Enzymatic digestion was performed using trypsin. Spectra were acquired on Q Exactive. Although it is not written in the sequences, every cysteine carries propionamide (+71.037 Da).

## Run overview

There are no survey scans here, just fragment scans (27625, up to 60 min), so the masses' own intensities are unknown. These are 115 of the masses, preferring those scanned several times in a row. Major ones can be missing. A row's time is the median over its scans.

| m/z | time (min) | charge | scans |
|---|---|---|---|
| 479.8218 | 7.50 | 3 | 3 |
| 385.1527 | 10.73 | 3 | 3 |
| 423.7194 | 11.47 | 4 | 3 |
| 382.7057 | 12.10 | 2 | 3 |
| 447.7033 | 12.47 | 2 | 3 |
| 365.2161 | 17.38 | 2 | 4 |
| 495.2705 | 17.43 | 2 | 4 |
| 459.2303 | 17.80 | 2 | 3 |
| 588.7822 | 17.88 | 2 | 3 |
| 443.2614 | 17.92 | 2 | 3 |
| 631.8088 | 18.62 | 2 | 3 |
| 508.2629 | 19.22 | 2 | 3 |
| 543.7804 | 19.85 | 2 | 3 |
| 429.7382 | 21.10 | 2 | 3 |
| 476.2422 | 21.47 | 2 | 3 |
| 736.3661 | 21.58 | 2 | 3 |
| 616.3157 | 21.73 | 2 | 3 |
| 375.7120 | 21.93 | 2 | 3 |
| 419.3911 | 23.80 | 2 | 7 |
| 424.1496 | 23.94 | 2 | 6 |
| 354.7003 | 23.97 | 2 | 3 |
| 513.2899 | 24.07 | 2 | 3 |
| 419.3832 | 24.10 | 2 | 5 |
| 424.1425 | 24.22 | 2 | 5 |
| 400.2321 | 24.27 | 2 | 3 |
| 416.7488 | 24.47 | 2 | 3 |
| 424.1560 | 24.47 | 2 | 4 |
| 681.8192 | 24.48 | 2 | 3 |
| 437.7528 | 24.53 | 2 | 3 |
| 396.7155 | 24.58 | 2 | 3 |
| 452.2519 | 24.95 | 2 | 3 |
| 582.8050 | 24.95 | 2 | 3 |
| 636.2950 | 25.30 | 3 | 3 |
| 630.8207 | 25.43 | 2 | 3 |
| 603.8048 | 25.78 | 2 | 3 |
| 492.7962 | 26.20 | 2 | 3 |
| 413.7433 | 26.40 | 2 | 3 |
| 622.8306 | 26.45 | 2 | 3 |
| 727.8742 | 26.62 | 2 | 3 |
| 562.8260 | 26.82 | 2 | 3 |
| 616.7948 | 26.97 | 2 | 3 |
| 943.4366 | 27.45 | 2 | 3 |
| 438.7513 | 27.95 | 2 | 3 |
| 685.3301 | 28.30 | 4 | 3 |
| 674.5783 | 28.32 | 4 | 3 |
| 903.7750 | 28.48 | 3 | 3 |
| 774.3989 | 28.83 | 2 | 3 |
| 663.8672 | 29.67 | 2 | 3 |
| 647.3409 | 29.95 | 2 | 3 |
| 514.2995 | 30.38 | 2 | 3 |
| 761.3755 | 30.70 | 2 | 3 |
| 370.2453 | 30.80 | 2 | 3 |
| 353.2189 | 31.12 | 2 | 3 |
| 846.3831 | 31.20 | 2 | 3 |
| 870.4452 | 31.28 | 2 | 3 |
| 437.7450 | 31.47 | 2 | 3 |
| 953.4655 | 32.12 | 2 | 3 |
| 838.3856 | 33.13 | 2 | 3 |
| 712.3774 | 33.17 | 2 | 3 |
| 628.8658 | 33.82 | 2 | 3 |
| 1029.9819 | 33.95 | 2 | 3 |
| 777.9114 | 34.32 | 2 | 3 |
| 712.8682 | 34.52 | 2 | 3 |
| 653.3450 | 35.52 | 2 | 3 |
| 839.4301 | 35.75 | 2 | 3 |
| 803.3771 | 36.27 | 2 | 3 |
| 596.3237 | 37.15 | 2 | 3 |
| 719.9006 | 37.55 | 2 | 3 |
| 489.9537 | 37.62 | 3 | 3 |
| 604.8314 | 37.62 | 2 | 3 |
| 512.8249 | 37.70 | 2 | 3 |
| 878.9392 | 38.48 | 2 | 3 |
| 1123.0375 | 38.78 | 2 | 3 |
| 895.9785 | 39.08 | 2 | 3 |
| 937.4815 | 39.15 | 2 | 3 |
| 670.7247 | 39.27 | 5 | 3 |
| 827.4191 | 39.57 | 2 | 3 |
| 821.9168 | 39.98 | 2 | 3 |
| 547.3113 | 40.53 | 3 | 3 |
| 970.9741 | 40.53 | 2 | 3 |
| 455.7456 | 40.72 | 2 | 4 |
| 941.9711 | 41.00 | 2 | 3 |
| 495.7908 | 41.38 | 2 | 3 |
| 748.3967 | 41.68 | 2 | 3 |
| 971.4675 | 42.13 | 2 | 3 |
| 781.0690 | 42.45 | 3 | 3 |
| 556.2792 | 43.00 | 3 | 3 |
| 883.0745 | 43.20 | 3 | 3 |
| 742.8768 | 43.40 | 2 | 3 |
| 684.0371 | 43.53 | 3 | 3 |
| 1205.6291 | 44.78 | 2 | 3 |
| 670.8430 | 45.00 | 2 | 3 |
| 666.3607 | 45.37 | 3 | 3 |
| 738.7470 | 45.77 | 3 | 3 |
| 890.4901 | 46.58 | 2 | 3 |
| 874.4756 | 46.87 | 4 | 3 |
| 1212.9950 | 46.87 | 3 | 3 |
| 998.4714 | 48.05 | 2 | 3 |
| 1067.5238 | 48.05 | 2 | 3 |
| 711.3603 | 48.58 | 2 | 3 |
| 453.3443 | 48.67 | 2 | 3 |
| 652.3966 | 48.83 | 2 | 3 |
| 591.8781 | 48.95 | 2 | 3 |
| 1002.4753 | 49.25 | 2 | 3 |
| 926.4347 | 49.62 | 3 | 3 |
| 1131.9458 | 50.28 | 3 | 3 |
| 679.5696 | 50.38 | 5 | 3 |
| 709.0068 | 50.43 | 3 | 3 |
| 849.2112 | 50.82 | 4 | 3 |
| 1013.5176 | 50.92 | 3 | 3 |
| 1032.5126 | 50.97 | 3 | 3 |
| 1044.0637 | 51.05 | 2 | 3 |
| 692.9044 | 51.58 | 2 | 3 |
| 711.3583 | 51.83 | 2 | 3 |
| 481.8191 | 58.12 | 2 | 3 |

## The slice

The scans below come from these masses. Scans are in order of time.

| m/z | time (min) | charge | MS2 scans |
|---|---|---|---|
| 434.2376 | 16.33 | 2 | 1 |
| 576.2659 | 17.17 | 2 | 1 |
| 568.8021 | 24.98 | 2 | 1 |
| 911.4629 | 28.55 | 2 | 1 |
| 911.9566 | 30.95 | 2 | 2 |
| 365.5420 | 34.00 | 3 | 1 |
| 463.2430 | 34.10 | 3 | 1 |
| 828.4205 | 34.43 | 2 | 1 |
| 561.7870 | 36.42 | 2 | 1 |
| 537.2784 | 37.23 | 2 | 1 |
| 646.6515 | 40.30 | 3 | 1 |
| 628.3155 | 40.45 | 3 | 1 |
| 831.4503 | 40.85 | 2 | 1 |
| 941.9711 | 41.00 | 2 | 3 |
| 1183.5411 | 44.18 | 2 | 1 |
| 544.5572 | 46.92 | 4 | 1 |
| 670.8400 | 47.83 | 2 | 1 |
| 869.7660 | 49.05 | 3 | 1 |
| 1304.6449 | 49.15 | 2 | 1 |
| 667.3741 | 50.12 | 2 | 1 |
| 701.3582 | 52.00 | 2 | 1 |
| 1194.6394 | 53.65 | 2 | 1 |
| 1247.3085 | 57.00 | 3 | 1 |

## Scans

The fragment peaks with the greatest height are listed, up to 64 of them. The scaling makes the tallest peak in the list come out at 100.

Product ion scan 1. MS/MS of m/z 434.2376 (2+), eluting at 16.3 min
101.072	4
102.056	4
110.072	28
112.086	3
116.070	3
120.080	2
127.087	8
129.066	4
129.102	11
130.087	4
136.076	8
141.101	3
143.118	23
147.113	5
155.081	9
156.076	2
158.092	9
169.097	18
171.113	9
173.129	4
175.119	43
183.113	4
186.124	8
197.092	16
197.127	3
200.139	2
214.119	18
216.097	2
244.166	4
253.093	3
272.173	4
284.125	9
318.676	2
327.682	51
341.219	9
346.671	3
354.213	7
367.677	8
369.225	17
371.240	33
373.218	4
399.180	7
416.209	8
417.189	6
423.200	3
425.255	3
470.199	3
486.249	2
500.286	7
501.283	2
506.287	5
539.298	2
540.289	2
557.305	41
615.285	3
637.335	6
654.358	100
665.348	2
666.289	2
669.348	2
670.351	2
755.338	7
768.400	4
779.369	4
Call: VNPGEPVR
Reliability: almost certain
What each peak is: 102.056 imm. E, 112.086 imm. R-NH3, 127.087 int. PG-CO, 155.081 int. PG, 158.092 y1-NH3, 175.119 y1, 186.124 a2, 197.092 b2-NH3, 197.127 int. PV, 214.119 b2, 284.125 int. PGE, 318.676 y6-H2O 2+, 327.682 y6 2+, 354.213 y3-NH3, 371.240 y3, 500.286 y4, 539.298 y5-H2O, 557.305 y5, 637.335 y6-NH3, 654.358 y6, 768.400 y7

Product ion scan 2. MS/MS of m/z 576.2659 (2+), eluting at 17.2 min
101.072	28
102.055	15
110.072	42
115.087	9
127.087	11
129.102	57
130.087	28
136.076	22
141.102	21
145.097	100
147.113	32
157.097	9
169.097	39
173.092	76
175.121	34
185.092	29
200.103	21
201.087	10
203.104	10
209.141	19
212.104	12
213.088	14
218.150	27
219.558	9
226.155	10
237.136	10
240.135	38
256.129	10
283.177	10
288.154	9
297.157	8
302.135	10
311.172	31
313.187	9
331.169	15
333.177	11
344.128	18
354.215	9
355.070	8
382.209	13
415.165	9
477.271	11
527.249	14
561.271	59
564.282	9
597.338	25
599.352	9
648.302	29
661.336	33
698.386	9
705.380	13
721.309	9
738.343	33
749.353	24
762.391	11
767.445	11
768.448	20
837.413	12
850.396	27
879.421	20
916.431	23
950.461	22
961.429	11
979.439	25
Call: TAETTSPMDAK
Reliability: almost certain
What each peak is: 102.055 imm. E, 129.102 y1-H2O, 130.087 y1-NH3, 145.097 a2, 147.113 y1, 173.092 b2, 218.150 y2, 302.135 b3, 333.177 y3, 344.128 int. PMD, 415.165 int. PMDA, 561.271 y5, 648.302 y6, 749.353 y7, 850.396 y8, 961.429 y9-H2O, 979.439 y9

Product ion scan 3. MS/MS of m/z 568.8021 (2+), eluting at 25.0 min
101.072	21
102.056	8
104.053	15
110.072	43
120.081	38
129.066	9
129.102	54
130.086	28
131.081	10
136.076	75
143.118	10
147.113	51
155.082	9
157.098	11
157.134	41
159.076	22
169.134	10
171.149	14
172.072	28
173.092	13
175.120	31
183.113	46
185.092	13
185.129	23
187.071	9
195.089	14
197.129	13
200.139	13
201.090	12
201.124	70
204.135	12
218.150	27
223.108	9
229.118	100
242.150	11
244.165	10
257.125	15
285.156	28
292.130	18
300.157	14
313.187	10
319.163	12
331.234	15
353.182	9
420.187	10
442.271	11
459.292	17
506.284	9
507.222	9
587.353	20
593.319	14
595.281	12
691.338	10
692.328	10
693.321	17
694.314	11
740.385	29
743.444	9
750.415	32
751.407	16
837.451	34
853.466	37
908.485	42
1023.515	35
Call: LDASYQQLAK
Reliability: almost certain
What each peak is: 101.072 imm. Q, 129.102 y1-H2O, 130.086 y1-NH3, 131.081 int. AS-CO, 136.076 imm. Y, 147.113 y1, 157.134 int. LA-CO, 159.076 int. AS, 185.129 int. LA, 187.071 int. DA, 200.139 y2-H2O, 201.124 a2, 218.150 y2, 229.118 b2, 242.150 int. QL, 257.125 int. QQ, 292.130 int. YQ, 300.157 b3, 313.187 int. QLA, 331.234 y3, 420.187 int. YQQ, 442.271 y4-NH3, 459.292 y4, 507.222 int. SYQQ, 587.353 y5, 750.415 y6, 837.451 y7, 908.485 y8, 1023.515 y9
Likely co-fragmented peptide: NGIIFSPHPR (2+), giving 172.072 b2, 175.120 y1, 285.156 b3, 506.284 y4, 593.319 y5, 740.385 y6, 853.466 y7

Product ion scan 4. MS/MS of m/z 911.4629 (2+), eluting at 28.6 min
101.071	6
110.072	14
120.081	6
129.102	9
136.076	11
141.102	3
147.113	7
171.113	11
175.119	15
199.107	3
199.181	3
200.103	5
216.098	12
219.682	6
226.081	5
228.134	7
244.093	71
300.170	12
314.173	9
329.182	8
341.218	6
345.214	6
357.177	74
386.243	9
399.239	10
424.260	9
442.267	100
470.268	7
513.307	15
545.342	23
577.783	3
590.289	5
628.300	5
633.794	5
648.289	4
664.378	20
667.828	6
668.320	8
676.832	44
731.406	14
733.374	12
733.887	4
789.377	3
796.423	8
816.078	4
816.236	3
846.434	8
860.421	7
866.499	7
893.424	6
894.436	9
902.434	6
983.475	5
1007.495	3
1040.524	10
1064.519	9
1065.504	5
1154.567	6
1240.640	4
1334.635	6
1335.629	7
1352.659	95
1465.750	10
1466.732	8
Call: NEIIPTNGHDADGVLTR
Reliability: almost certain
What each peak is: 110.072 imm. H, 171.113 int. PT-CO, 175.119 y1, 199.107 int. PT, 216.098 a2, 226.081 b2-H2O, 244.093 b2, 329.182 a3, 357.177 b3, 545.342 y5, 577.783 y11 2+, 628.300 y12 2+, 667.828 y13-H2O 2+, 668.320 y13-NH3 2+, 676.832 y13 2+, 731.406 y7, 733.374 y14 2+, 846.434 y8, 1154.567 y11, 1334.635 y13-H2O, 1335.629 y13-NH3, 1352.659 y13, 1465.750 y14

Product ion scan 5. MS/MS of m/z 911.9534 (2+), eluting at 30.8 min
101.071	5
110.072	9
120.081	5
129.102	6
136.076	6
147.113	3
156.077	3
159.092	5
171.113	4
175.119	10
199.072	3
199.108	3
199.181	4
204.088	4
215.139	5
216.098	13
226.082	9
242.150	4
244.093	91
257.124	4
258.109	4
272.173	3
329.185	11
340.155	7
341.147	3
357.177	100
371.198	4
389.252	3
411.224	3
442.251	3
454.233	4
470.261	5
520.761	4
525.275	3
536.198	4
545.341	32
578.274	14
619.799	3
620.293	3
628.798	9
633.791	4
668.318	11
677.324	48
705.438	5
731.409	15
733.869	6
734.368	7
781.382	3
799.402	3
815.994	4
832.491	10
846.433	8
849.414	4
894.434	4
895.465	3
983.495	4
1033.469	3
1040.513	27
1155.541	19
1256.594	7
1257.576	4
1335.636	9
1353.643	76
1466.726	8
Compared with scan 4, this peptide measures about 0.98 Da heavier. Shared peaks include scan 4's b2, b3, y1, y5, y7 and y8. Moved by the same mass, divided by the ion's charge: that scan's y11 to 1155.541, y11 2+ to 578.274, y12 2+ to 628.798, y13 to 1353.643, y13 2+ to 677.324.
Call: NEIIPTN[Deamidated]GHDADGVLTR
Reliability: almost certain
What each peak is: 110.072 imm. H, 171.113 int. PT-CO, 175.119 y1, 199.108 int. PT, 215.139 int. LT, 216.098 a2, 226.082 b2-H2O, 244.093 b2, 329.185 a3, 340.155 b3-NH3, 357.177 b3, 389.252 y3, 470.261 b4, 520.761 y10 2+, 545.341 y5, 578.274 y11 2+, 619.799 y12-H2O 2+, 628.798 y12 2+, 668.318 y13-H2O 2+, 677.324 y13 2+, 731.409 y7, 733.869 y14 2+, 734.368 y14 2+ isotope, 846.433 y8, 983.495 y9, 1040.513 y10, 1155.541 y11, 1256.594 y12, 1335.636 y13-H2O, 1353.643 y13, 1466.726 y14

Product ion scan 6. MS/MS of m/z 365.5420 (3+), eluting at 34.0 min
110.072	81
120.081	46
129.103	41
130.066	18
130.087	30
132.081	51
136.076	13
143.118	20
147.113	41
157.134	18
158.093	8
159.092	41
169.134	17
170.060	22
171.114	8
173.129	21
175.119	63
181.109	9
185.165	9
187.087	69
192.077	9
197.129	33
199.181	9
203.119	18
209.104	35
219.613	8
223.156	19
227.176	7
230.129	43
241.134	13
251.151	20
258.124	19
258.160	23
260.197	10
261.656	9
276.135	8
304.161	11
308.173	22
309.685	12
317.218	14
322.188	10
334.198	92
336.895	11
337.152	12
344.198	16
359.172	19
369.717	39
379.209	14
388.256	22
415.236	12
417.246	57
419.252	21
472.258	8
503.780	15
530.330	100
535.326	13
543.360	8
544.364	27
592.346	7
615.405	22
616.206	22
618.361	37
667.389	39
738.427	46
Call: AWVAHLLER
Reliability: almost certain
What each peak is: 110.072 imm. H, 143.118 int. VA-CO, 158.093 y1-NH3, 159.092 imm. W, 171.114 int. VA, 175.119 y1, 181.109 int. AH-CO, 199.181 int. LL-CO, 209.104 int. AH, 223.156 int. HL-CO, 227.176 int. LL, 230.129 a2, 251.151 int. HL, 258.124 b2, 304.161 y2, 308.173 int. VAH, 322.188 int. AHL, 334.198 y5 2+, 369.717 y6 2+, 417.246 y3, 419.252 y7 2+, 503.780 y8-NH3 2+, 530.330 y4, 667.389 y5, 738.427 y6

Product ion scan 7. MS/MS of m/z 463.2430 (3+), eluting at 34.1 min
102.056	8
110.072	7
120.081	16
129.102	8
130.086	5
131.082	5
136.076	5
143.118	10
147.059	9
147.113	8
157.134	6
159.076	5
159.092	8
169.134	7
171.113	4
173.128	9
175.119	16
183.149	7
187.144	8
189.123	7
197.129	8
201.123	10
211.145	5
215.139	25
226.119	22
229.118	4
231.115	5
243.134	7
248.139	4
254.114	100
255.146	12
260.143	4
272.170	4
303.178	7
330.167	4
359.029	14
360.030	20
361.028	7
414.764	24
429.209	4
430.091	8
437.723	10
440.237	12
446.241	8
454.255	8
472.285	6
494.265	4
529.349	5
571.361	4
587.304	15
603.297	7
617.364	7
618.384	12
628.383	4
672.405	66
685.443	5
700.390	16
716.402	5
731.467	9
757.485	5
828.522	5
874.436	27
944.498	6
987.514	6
Call: LESAICLFHQR
Reliability: almost certain
What each peak is: 102.056 imm. E, 110.072 imm. H, 120.081 imm. F, 175.119 y1, 215.139 a2, 243.134 b2, 303.178 y2, 330.167 b3, 429.209 y6-NH3 2+, 437.723 y6 2+, 440.237 y3, 494.265 y7 2+, 587.304 y4, 700.390 y5, 874.436 y6, 987.514 y7

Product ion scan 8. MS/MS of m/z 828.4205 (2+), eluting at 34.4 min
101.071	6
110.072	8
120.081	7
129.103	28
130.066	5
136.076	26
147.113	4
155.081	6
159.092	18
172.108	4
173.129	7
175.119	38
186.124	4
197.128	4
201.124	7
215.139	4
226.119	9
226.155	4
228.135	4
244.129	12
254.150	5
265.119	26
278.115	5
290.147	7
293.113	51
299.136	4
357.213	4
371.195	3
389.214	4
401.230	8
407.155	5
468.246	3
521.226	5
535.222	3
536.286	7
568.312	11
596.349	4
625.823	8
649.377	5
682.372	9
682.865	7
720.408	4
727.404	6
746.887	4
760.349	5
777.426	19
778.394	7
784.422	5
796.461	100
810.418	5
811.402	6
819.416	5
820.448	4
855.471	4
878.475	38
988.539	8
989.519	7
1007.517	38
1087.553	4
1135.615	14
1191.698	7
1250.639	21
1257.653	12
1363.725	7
Call: YEIDKETGALFVDR
Reliability: almost certain
What each peak is: 120.081 imm. F, 136.076 imm. Y, 175.119 y1, 244.129 int. DK, 265.119 a2, 290.147 y2, 293.113 b2, 357.213 int. IDK, 389.214 y3, 521.226 b4, 536.286 y4, 568.312 y10 2+, 625.823 y11 2+, 682.372 y12 2+, 720.408 y6, 746.887 y13 2+, 760.349 b6-H2O, 777.426 y7, 819.416 precursor-H2O 2+, 878.475 y8, 1007.517 y9, 1135.615 y10, 1250.639 y11, 1363.725 y12

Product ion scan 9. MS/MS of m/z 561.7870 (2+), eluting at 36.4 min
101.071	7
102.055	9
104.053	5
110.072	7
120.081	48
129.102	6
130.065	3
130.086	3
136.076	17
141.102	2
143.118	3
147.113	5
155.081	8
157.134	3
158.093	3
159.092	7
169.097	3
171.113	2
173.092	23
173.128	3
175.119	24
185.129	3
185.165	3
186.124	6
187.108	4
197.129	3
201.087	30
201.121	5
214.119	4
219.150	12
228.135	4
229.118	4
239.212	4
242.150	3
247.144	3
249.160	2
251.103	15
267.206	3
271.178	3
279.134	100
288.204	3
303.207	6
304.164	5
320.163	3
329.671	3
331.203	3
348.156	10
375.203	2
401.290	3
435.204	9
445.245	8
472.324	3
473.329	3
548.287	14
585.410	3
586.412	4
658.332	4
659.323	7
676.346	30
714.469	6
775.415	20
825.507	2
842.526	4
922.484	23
Call: AEFVQLMER
Reliability: almost certain
What each peak is: 101.071 imm. Q, 102.055 imm. E, 104.053 imm. M, 120.081 imm. F, 158.093 y1-NH3, 173.092 a2, 175.119 y1, 201.087 b2, 219.150 int. FV-CO, 228.135 int. VQ, 242.150 int. QL, 247.144 int. FV, 304.164 y2, 320.163 a3, 329.671 y5-H2O 2+, 348.156 b3, 375.203 int. FVQ, 435.204 y3, 548.287 y4, 658.332 y5-H2O, 659.323 y5-NH3, 676.346 y5, 775.415 y6, 922.484 y7

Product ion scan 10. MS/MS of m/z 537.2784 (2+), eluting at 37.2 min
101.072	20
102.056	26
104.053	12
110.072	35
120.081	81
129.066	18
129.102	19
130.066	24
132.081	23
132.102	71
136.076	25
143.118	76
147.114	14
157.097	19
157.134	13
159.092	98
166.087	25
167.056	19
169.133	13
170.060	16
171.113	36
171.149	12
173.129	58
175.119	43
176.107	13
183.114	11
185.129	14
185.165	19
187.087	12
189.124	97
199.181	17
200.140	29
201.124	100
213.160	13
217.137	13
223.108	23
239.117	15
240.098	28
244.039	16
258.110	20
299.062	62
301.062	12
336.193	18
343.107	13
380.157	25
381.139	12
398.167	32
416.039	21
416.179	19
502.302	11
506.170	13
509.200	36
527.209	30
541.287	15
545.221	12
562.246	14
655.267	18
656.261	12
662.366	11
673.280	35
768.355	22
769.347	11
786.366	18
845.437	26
Call: EQGTEQLVGL
Reliability: almost certain
What each peak is: 101.072 imm. Q, 102.056 a1, 132.102 y1, 171.113 y2-H2O, 189.124 y2, 240.098 b2-H2O, 258.110 b2, 398.167 b4-H2O, 416.179 b4, 527.209 b5-H2O, 545.221 b5, 655.267 b6-H2O, 673.280 b6, 768.355 b7-H2O, 786.366 b7

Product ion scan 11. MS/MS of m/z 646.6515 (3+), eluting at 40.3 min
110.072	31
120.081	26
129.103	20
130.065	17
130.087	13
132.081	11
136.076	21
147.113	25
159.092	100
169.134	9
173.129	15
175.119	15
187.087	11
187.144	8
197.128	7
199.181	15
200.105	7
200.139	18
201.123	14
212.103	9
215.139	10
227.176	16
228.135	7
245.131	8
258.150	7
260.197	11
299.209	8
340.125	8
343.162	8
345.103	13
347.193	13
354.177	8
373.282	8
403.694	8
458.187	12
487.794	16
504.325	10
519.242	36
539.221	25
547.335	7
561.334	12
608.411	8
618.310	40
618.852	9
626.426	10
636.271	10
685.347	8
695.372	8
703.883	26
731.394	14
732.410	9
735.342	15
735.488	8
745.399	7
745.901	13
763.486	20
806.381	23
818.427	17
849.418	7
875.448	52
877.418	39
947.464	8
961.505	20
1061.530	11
Call: AQHSDPVAAWGSIVGDAEK
Reliability: almost certain
What each peak is: 110.072 imm. H, 129.103 y1-H2O, 130.087 y1-NH3, 147.113 y1, 159.092 imm. W, 169.134 int. PV-CO, 173.129 int. SI-CO, 197.128 int. PV, 200.105 b2, 201.123 int. SI, 340.125 int. HSD, 343.162 int. VGDA, 347.193 y3, 403.694 b8 2+, 519.242 y5, 539.221 b5, 618.310 y6, 636.271 b6, 731.394 y7, 735.342 b7, 806.381 b8, 818.427 y8, 849.418 a9, 875.448 y9, 877.418 b9, 1061.530 y10

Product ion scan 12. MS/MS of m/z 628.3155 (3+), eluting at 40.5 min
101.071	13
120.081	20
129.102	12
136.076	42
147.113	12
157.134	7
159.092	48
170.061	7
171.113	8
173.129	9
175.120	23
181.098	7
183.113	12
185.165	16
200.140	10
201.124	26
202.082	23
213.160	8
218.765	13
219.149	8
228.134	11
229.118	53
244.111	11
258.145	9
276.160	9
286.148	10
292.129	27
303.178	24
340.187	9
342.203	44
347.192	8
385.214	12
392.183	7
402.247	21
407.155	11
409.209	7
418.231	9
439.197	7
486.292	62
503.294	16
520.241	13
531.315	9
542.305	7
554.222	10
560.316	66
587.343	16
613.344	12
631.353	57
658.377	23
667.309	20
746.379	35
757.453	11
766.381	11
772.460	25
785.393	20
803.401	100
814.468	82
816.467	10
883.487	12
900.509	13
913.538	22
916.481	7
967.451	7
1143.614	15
Call: LDYQFVSNIGDAGTVGAR
Reliability: almost certain
What each peak is: 101.071 imm. Q, 120.081 imm. F, 136.076 imm. Y, 171.113 int. IG, 175.120 y1, 200.140 int. NI-CO, 201.124 a2, 202.082 int. SN, 228.134 int. NI, 229.118 b2, 258.145 int. GTV, 286.148 y3-NH3, 292.129 int. YQ, 303.178 y3, 392.183 b3, 402.247 y4, 407.155 int. DYQ, 439.197 int. YQF, 503.294 y5, 520.241 b4, 542.305 y6-H2O, 554.222 int. DYQF, 560.316 y6, 613.344 y7-H2O, 631.353 y7, 667.309 b5, 746.379 y8, 766.381 b6, 785.393 y9-H2O, 803.401 y9, 916.481 y10, 967.451 b8

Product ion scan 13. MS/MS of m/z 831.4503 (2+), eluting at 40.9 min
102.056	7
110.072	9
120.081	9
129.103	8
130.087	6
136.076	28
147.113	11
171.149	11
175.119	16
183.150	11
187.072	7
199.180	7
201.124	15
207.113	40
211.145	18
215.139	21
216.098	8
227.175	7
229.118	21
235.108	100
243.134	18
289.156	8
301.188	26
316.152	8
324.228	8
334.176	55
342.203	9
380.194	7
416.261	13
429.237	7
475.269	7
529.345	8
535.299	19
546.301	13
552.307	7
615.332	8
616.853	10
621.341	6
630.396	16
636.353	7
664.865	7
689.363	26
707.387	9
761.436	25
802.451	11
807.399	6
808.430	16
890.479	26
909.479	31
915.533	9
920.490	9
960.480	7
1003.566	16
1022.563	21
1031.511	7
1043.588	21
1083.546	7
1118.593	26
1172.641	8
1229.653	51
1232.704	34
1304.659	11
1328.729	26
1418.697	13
Call: AYVVGEGALIHELYK
Reliability: almost certain
What each peak is: 102.056 imm. E, 110.072 imm. H, 129.103 y1-H2O, 130.087 y1-NH3, 136.076 imm. Y, 147.113 y1, 187.072 int. GE, 199.180 int. LI-CO, 207.113 a2, 227.175 int. LI, 235.108 b2, 334.176 b3, 380.194 int. IHE, 552.307 y4, 615.332 y11 2+, 664.865 y12 2+, 689.363 y5, 802.451 y6, 915.533 y7, 1043.588 y9, 1172.641 y10, 1229.653 y11, 1328.729 y12
Likely co-fragmented peptide: LENGEDLEMTIQLR (2+), giving 175.119 y1, 243.134 b2, 416.261 y3, 529.345 y4, 630.396 y5, 761.436 y6, 890.479 y7, 1003.566 y8, 1118.593 y9, 1304.659 y11, 1418.697 y12

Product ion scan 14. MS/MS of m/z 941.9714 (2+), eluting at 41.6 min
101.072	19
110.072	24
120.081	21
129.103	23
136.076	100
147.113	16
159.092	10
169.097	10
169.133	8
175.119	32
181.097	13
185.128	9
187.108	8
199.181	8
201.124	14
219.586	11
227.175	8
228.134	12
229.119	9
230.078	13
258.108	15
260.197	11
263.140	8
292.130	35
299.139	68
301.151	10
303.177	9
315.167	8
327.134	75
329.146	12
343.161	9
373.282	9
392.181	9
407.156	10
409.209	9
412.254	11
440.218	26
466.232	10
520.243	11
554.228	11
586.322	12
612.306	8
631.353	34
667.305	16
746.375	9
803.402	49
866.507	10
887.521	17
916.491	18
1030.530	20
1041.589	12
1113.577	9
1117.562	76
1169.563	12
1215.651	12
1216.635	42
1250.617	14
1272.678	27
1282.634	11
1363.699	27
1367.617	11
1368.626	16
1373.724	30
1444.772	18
Same neutral mass as scan 12, in a different charge state. Shared peaks include scan 12's b4, b5, y1, y3, y7, y8, y9 and y10.
Call: LDYQFVSNIGDAGTVGAR
Reliability: almost certain
What each peak is: 101.072 imm. Q, 120.081 imm. F, 136.076 imm. Y, 175.119 y1, 201.124 a2, 228.134 int. VGA, 229.119 b2, 301.151 int. VSN, 303.177 y3, 315.167 int. SNI, 392.181 b3, 407.156 int. DYQ, 520.243 b4, 554.228 int. DYQF, 631.353 y7, 667.305 b5, 746.375 y8, 803.402 y9, 916.491 y10, 1030.530 y11, 1117.562 y12, 1216.635 y13, 1363.699 y14

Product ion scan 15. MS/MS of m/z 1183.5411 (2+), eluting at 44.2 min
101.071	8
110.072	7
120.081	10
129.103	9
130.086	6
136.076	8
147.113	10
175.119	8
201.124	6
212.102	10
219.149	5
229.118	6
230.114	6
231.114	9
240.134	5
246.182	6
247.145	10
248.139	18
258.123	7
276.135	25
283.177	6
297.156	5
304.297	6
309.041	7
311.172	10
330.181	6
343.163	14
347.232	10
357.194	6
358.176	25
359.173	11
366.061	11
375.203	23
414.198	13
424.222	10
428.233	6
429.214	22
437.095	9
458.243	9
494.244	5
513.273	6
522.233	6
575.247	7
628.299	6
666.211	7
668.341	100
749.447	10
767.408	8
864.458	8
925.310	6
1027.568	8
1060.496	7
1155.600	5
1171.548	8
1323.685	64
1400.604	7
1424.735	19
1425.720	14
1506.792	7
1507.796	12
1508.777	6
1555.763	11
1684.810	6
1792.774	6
Call: AGTVFVNNYNDGDMTVPFGGYK
Reliability: highly likely
What each peak is: 101.071 a2, 120.081 imm. F, 129.103 y1-H2O, 130.086 y1-NH3, 136.076 imm. Y, 147.113 y1, 212.102 b3-H2O, 230.114 b3, 311.172 b4-H2O, 359.173 int. PFGG, 424.222 y4, 429.214 int. MTVP, 458.243 b5-H2O, 522.233 int. PFGGY, 668.341 y6, 767.408 y7, 1171.548 y11, 1400.604 y13

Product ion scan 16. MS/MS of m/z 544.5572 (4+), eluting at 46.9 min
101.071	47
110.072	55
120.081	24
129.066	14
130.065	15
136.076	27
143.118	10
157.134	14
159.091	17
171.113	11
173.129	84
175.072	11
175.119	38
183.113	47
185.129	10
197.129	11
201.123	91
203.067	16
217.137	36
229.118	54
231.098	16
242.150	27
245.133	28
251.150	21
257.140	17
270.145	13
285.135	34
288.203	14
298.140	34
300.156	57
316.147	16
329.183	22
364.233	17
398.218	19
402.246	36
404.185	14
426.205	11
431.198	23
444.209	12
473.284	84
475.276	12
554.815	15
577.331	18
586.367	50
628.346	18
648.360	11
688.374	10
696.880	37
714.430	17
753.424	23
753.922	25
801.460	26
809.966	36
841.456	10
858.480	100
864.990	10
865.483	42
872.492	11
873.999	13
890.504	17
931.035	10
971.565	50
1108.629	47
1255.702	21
Call: LDSLQLLHFHLGSQLANIR
Reliability: almost certain
What each peak is: 101.071 imm. Q, 110.072 imm. H, 120.081 imm. F, 143.118 int. LG-CO, 157.134 int. LA-CO, 171.113 int. LG, 175.072 int. DS-CO, 175.119 y1, 185.129 int. LA, 201.123 a2, 203.067 int. DS, 229.118 b2, 242.150 int. LQ, 251.150 int. LH, 257.140 int. HF-CO, 285.135 int. HF, 288.203 y2, 298.140 b3-H2O, 329.183 int. SLQ, 364.233 int. LLH, 398.218 int. LHF, 402.246 y3, 444.209 int. DSLQ, 473.284 y4, 554.815 y10 2+, 586.367 y5, 628.346 y11 2+, 696.880 y12 2+, 714.430 y6, 753.424 y13 2+, 753.922 y13 2+ isotope, 801.460 y7, 809.966 y14 2+, 841.456 y8-NH3, 858.480 y8, 864.990 y15-H2O 2+, 865.483 y15-NH3 2+, 873.999 y15 2+, 971.565 y9, 1108.629 y10, 1255.702 y11

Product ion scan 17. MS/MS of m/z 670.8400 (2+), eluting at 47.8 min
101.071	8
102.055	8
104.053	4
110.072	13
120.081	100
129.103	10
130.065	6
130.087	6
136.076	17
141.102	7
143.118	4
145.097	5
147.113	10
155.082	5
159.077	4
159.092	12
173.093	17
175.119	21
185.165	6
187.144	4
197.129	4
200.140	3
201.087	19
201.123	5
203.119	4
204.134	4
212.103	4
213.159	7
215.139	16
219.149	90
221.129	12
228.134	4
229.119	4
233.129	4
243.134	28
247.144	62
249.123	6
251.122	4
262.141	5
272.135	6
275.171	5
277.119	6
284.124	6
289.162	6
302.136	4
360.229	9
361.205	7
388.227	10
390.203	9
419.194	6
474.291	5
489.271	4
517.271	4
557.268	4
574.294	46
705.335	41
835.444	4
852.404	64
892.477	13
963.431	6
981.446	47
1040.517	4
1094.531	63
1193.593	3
Call: FVLEFMGEVNR
Reliability: almost certain
What each peak is: 102.055 imm. E, 104.053 imm. M, 120.081 imm. F, 175.119 y1, 185.165 int. VL-CO, 201.123 int. EV-CO, 213.159 int. VL, 215.139 int. LE-CO, 219.149 a2, 229.119 int. EV, 243.134 int. LE, 247.144 b2, 249.123 int. EF-CO, 272.135 y2-NH3, 277.119 int. EF, 289.162 y2, 360.229 b3, 388.227 y3, 390.203 int. LEF, 489.271 b4, 517.271 y4, 557.268 y5-NH3, 574.294 y5, 705.335 y6, 852.404 y7, 963.431 y8-H2O, 981.446 y8, 1094.531 y9, 1193.593 y10

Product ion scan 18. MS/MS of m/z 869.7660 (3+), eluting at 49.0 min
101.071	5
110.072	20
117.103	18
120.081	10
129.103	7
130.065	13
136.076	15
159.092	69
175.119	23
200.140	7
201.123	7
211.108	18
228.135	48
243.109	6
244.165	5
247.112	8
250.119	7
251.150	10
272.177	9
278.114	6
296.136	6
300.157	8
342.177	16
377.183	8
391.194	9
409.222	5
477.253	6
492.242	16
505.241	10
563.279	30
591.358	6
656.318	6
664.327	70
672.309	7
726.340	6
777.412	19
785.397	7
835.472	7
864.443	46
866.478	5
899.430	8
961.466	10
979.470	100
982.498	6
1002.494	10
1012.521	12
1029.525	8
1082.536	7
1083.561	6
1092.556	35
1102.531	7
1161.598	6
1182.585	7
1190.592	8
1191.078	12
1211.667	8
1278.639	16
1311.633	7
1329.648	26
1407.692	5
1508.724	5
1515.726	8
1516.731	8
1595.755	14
Call: VQNYVASHISTEWIDSLTATSER
Reliability: almost certain
What each peak is: 101.071 imm. Q, 110.072 imm. H, 136.076 imm. Y, 159.092 imm. W, 175.119 y1, 200.140 a2, 201.123 int. IS, 211.108 b2-NH3, 228.135 b2, 243.109 int. QN, 250.119 int. NY-CO, 251.150 int. HI, 278.114 int. NY, 296.136 int. ASH, 342.177 b3, 377.183 int. NYV, 391.194 y3, 409.222 int. ASHI, 492.242 y4, 505.241 b4, 563.279 y5, 656.318 b12-H2O 2+, 664.327 y6, 777.412 y7, 864.443 y8, 961.466 y9-H2O, 979.470 y9, 1002.494 y18 2+, 1012.521 b9, 1082.536 b10-NH3, 1092.556 y10, 1182.585 b11-H2O, 1278.639 y11, 1311.633 b12-H2O, 1329.648 b12, 1508.724 y13, 1515.726 b13, 1516.731 b13 isotope, 1595.755 y14

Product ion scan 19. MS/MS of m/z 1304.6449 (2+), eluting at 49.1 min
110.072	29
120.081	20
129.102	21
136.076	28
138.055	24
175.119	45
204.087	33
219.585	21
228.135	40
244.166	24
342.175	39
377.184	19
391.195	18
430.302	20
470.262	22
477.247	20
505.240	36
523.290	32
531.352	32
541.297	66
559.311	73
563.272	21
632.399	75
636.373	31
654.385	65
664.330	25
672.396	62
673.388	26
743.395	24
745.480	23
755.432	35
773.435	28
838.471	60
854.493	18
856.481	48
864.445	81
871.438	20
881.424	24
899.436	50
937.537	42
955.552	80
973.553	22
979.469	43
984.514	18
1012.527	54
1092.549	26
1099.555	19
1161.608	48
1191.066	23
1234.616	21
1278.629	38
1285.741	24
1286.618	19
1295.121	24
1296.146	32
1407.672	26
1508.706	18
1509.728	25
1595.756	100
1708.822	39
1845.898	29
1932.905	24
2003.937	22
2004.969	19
Call: VQNYVASHISTEWIDSLTATSER as its M+1 isotope
Reliability: almost certain
What each peak is: 110.072 imm. H, 136.076 imm. Y, 175.119 y1, 228.135 b2, 342.175 b3, 377.184 int. NYV, 391.195 y3, 477.247 a4, 505.240 b4, 563.272 y5, 664.330 y6, 864.445 y8, 871.438 a8, 881.424 b8-H2O, 899.436 b8, 979.469 y9, 1012.527 b9, 1092.549 y10, 1099.555 b10, 1278.629 y11, 1295.121 precursor-H2O 2+, 1407.672 y12, 1508.706 y13, 1595.756 y14, 1708.822 y15, 1845.898 y16, 1932.905 y17, 2003.937 y18

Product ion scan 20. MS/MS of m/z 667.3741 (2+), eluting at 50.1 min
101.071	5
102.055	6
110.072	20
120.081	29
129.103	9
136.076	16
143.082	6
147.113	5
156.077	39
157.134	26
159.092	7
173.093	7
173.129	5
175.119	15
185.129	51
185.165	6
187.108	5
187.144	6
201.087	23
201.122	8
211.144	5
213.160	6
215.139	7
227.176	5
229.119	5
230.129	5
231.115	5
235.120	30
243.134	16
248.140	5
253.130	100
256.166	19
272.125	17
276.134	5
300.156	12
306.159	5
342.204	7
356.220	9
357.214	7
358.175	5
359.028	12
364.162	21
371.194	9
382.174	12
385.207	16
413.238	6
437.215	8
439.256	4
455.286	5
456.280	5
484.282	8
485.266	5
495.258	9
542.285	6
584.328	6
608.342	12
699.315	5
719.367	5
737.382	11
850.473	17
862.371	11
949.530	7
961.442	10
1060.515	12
Call: LAAEVLEIIEPH
Reliability: almost certain
What each peak is: 102.055 imm. E, 110.072 imm. H, 143.082 int. AA, 156.077 y1, 157.134 a2, 173.093 int. AE-CO, 185.129 b2, 185.165 int. VL-CO, 201.087 int. AE, 201.122 int. EV-CO, 213.160 int. VL, 215.139 int. LE-CO, 227.176 int. II, 229.119 int. EV, 235.120 y2-H2O, 243.134 int. LE, 253.130 y2, 256.166 b3, 272.125 int. AAE, 300.156 int. AEV, 342.204 int. EVL, 356.220 int. LEI, 357.214 a4, 364.162 y3-H2O, 371.194 int. AAEV, 382.174 y3, 385.207 b4, 413.238 int. AEVL, 455.286 int. VLEI, 456.280 a5, 484.282 b5, 495.258 y4, 608.342 y5, 719.367 y6-H2O, 737.382 y6, 850.473 y7, 949.530 y8

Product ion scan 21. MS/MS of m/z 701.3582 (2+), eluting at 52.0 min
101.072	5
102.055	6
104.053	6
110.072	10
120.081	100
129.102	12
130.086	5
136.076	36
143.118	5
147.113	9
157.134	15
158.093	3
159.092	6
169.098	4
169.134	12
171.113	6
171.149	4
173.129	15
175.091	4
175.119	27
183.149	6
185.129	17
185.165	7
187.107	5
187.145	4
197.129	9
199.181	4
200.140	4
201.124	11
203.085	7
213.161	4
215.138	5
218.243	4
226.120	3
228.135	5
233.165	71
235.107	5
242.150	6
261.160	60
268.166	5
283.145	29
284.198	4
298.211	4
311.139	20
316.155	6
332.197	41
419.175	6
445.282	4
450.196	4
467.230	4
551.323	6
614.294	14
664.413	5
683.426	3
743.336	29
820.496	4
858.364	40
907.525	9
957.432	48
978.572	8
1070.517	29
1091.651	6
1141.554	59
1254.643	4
Call: FLALVDEFYER
Reliability: almost certain
What each peak is: 102.055 imm. E, 120.081 imm. F, 136.076 imm. Y, 157.134 int. LA-CO, 158.093 y1-NH3, 175.119 y1, 185.129 int. LA, 185.165 int. LV-CO, 213.161 int. LV, 233.165 a2, 261.160 b2, 283.145 int. FY-CO, 284.198 int. ALV, 298.211 int. LAL, 311.139 int. FY, 332.197 b3, 445.282 b4, 450.196 y3-NH3, 467.230 y3, 614.294 y4, 743.336 y5, 858.364 y6, 957.432 y7, 1070.517 y8, 1141.554 y9, 1254.643 y10

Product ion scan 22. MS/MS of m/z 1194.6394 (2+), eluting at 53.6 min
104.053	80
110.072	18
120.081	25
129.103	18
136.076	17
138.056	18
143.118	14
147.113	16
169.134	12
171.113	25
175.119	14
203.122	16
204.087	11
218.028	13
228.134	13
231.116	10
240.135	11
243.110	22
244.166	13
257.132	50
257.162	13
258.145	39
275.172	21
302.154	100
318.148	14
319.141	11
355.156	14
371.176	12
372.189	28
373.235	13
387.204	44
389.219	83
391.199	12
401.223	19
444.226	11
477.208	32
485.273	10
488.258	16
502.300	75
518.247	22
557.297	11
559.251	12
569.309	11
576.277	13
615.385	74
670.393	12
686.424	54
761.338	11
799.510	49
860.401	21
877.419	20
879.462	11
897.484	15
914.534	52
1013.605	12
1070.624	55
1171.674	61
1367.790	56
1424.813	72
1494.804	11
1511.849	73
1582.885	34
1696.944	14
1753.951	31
Call: GLMVSFGNASGPVTGVDLALLNQK
Reliability: highly likely
Lower-ranked matches: GLMVSFGNASGPVTGVDLAILNQK - less likely
These differ only by I and L, which have the same mass.
What each peak is (top candidate): 104.053 imm. M, 120.081 imm. F, 129.103 y1-H2O, 143.118 a2, 147.113 y1, 171.113 b2, 203.122 int. MV-CO, 228.134 int. LN, 231.116 int. MV, 243.110 int. NQ, 257.162 y2-H2O, 258.145 y2-NH3, 275.172 y2, 302.154 b3, 318.148 int. MVS, 319.141 int. FGN, 372.189 y3-NH3, 389.219 y3, 391.199 int. VSFG, 401.223 b4, 485.273 y4-NH3, 488.258 b5, 502.300 y4, 615.385 y5, 686.424 y6, 799.510 y7, 860.401 b9-NH3, 877.419 b9, 914.534 y8, 1013.605 y9, 1070.624 y10, 1171.674 y11, 1367.790 y13, 1424.813 y14, 1511.849 y15, 1582.885 y16, 1696.944 y17, 1753.951 y18

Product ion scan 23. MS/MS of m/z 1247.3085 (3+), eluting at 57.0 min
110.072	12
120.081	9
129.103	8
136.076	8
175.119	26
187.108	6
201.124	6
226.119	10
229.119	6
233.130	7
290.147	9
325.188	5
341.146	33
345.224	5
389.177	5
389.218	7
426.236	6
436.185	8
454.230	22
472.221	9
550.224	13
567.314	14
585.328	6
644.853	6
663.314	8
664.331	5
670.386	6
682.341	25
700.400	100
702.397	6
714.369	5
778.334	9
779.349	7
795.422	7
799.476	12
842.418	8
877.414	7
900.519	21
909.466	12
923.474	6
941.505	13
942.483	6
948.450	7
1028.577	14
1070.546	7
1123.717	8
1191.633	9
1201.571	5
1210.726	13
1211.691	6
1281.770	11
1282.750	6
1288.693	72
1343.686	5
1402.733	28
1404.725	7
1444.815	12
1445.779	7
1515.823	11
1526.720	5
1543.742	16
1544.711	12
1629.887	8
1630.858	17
Call: GVSVEIEQVEMDNLPQDLIDLNPYQTVPTLVDR
Reliability: highly likely
What each peak is: 129.103 a2, 136.076 imm. Y, 175.119 y1, 187.108 int. VS, 201.124 int. TV, 226.119 b3-H2O, 229.119 int. VE, 290.147 y2, 325.188 b4-H2O, 341.146 int. PQD, 389.218 y3, 426.236 int. QTVP, 454.230 b5-H2O, 567.314 b6-H2O, 585.328 b6, 644.853 y11 2+, 682.341 int. PQDLID, 700.400 y6, 714.369 b7, 799.476 y7, 842.418 b8, 900.519 y8, 923.474 b9-H2O, 941.505 b9, 1028.577 y9, 1070.546 b10, 1191.633 y10, 1201.571 b11, 1288.693 y11, 1402.733 y12, 1515.823 y13, 1526.720 b14-NH3, 1543.742 b14, 1630.858 y14

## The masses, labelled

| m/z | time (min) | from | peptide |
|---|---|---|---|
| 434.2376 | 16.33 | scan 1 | VNPGEPVR |
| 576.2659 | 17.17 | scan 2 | TAETTSPMDAK |
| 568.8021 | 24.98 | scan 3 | LDASYQQLAK |
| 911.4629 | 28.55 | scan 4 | NEIIPTNGHDADGVLTR |
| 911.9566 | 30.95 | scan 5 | NEIIPTN[Deamidated]GHDADGVLTR |
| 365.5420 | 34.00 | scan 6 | AWVAHLLER |
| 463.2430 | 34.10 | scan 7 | LESAICLFHQR |
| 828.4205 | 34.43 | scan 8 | YEIDKETGALFVDR |
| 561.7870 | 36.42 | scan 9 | AEFVQLMER |
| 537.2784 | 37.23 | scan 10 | EQGTEQLVGL |
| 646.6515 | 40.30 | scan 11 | AQHSDPVAAWGSIVGDAEK |
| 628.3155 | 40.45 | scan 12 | LDYQFVSNIGDAGTVGAR |
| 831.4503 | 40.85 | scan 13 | AYVVGEGALIHELYK |
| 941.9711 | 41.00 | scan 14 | LDYQFVSNIGDAGTVGAR |
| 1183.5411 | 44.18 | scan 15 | AGTVFVNNYNDGDMTVPFGGYK |
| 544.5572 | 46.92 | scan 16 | LDSLQLLHFHLGSQLANIR |
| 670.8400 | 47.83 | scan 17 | FVLEFMGEVNR |
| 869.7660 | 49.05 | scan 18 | VQNYVASHISTEWIDSLTATSER |
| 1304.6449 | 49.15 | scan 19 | VQNYVASHISTEWIDSLTATSER as its M+1 isotope |
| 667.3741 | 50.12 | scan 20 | LAAEVLEIIEPH |
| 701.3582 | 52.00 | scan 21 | FLALVDEFYER |
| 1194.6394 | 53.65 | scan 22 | GLMVSFGNASGPVTGVDLALLNQK |
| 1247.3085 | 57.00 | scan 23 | GVSVEIEQVEMDNLPQDLIDLNPYQTVPTLVDR |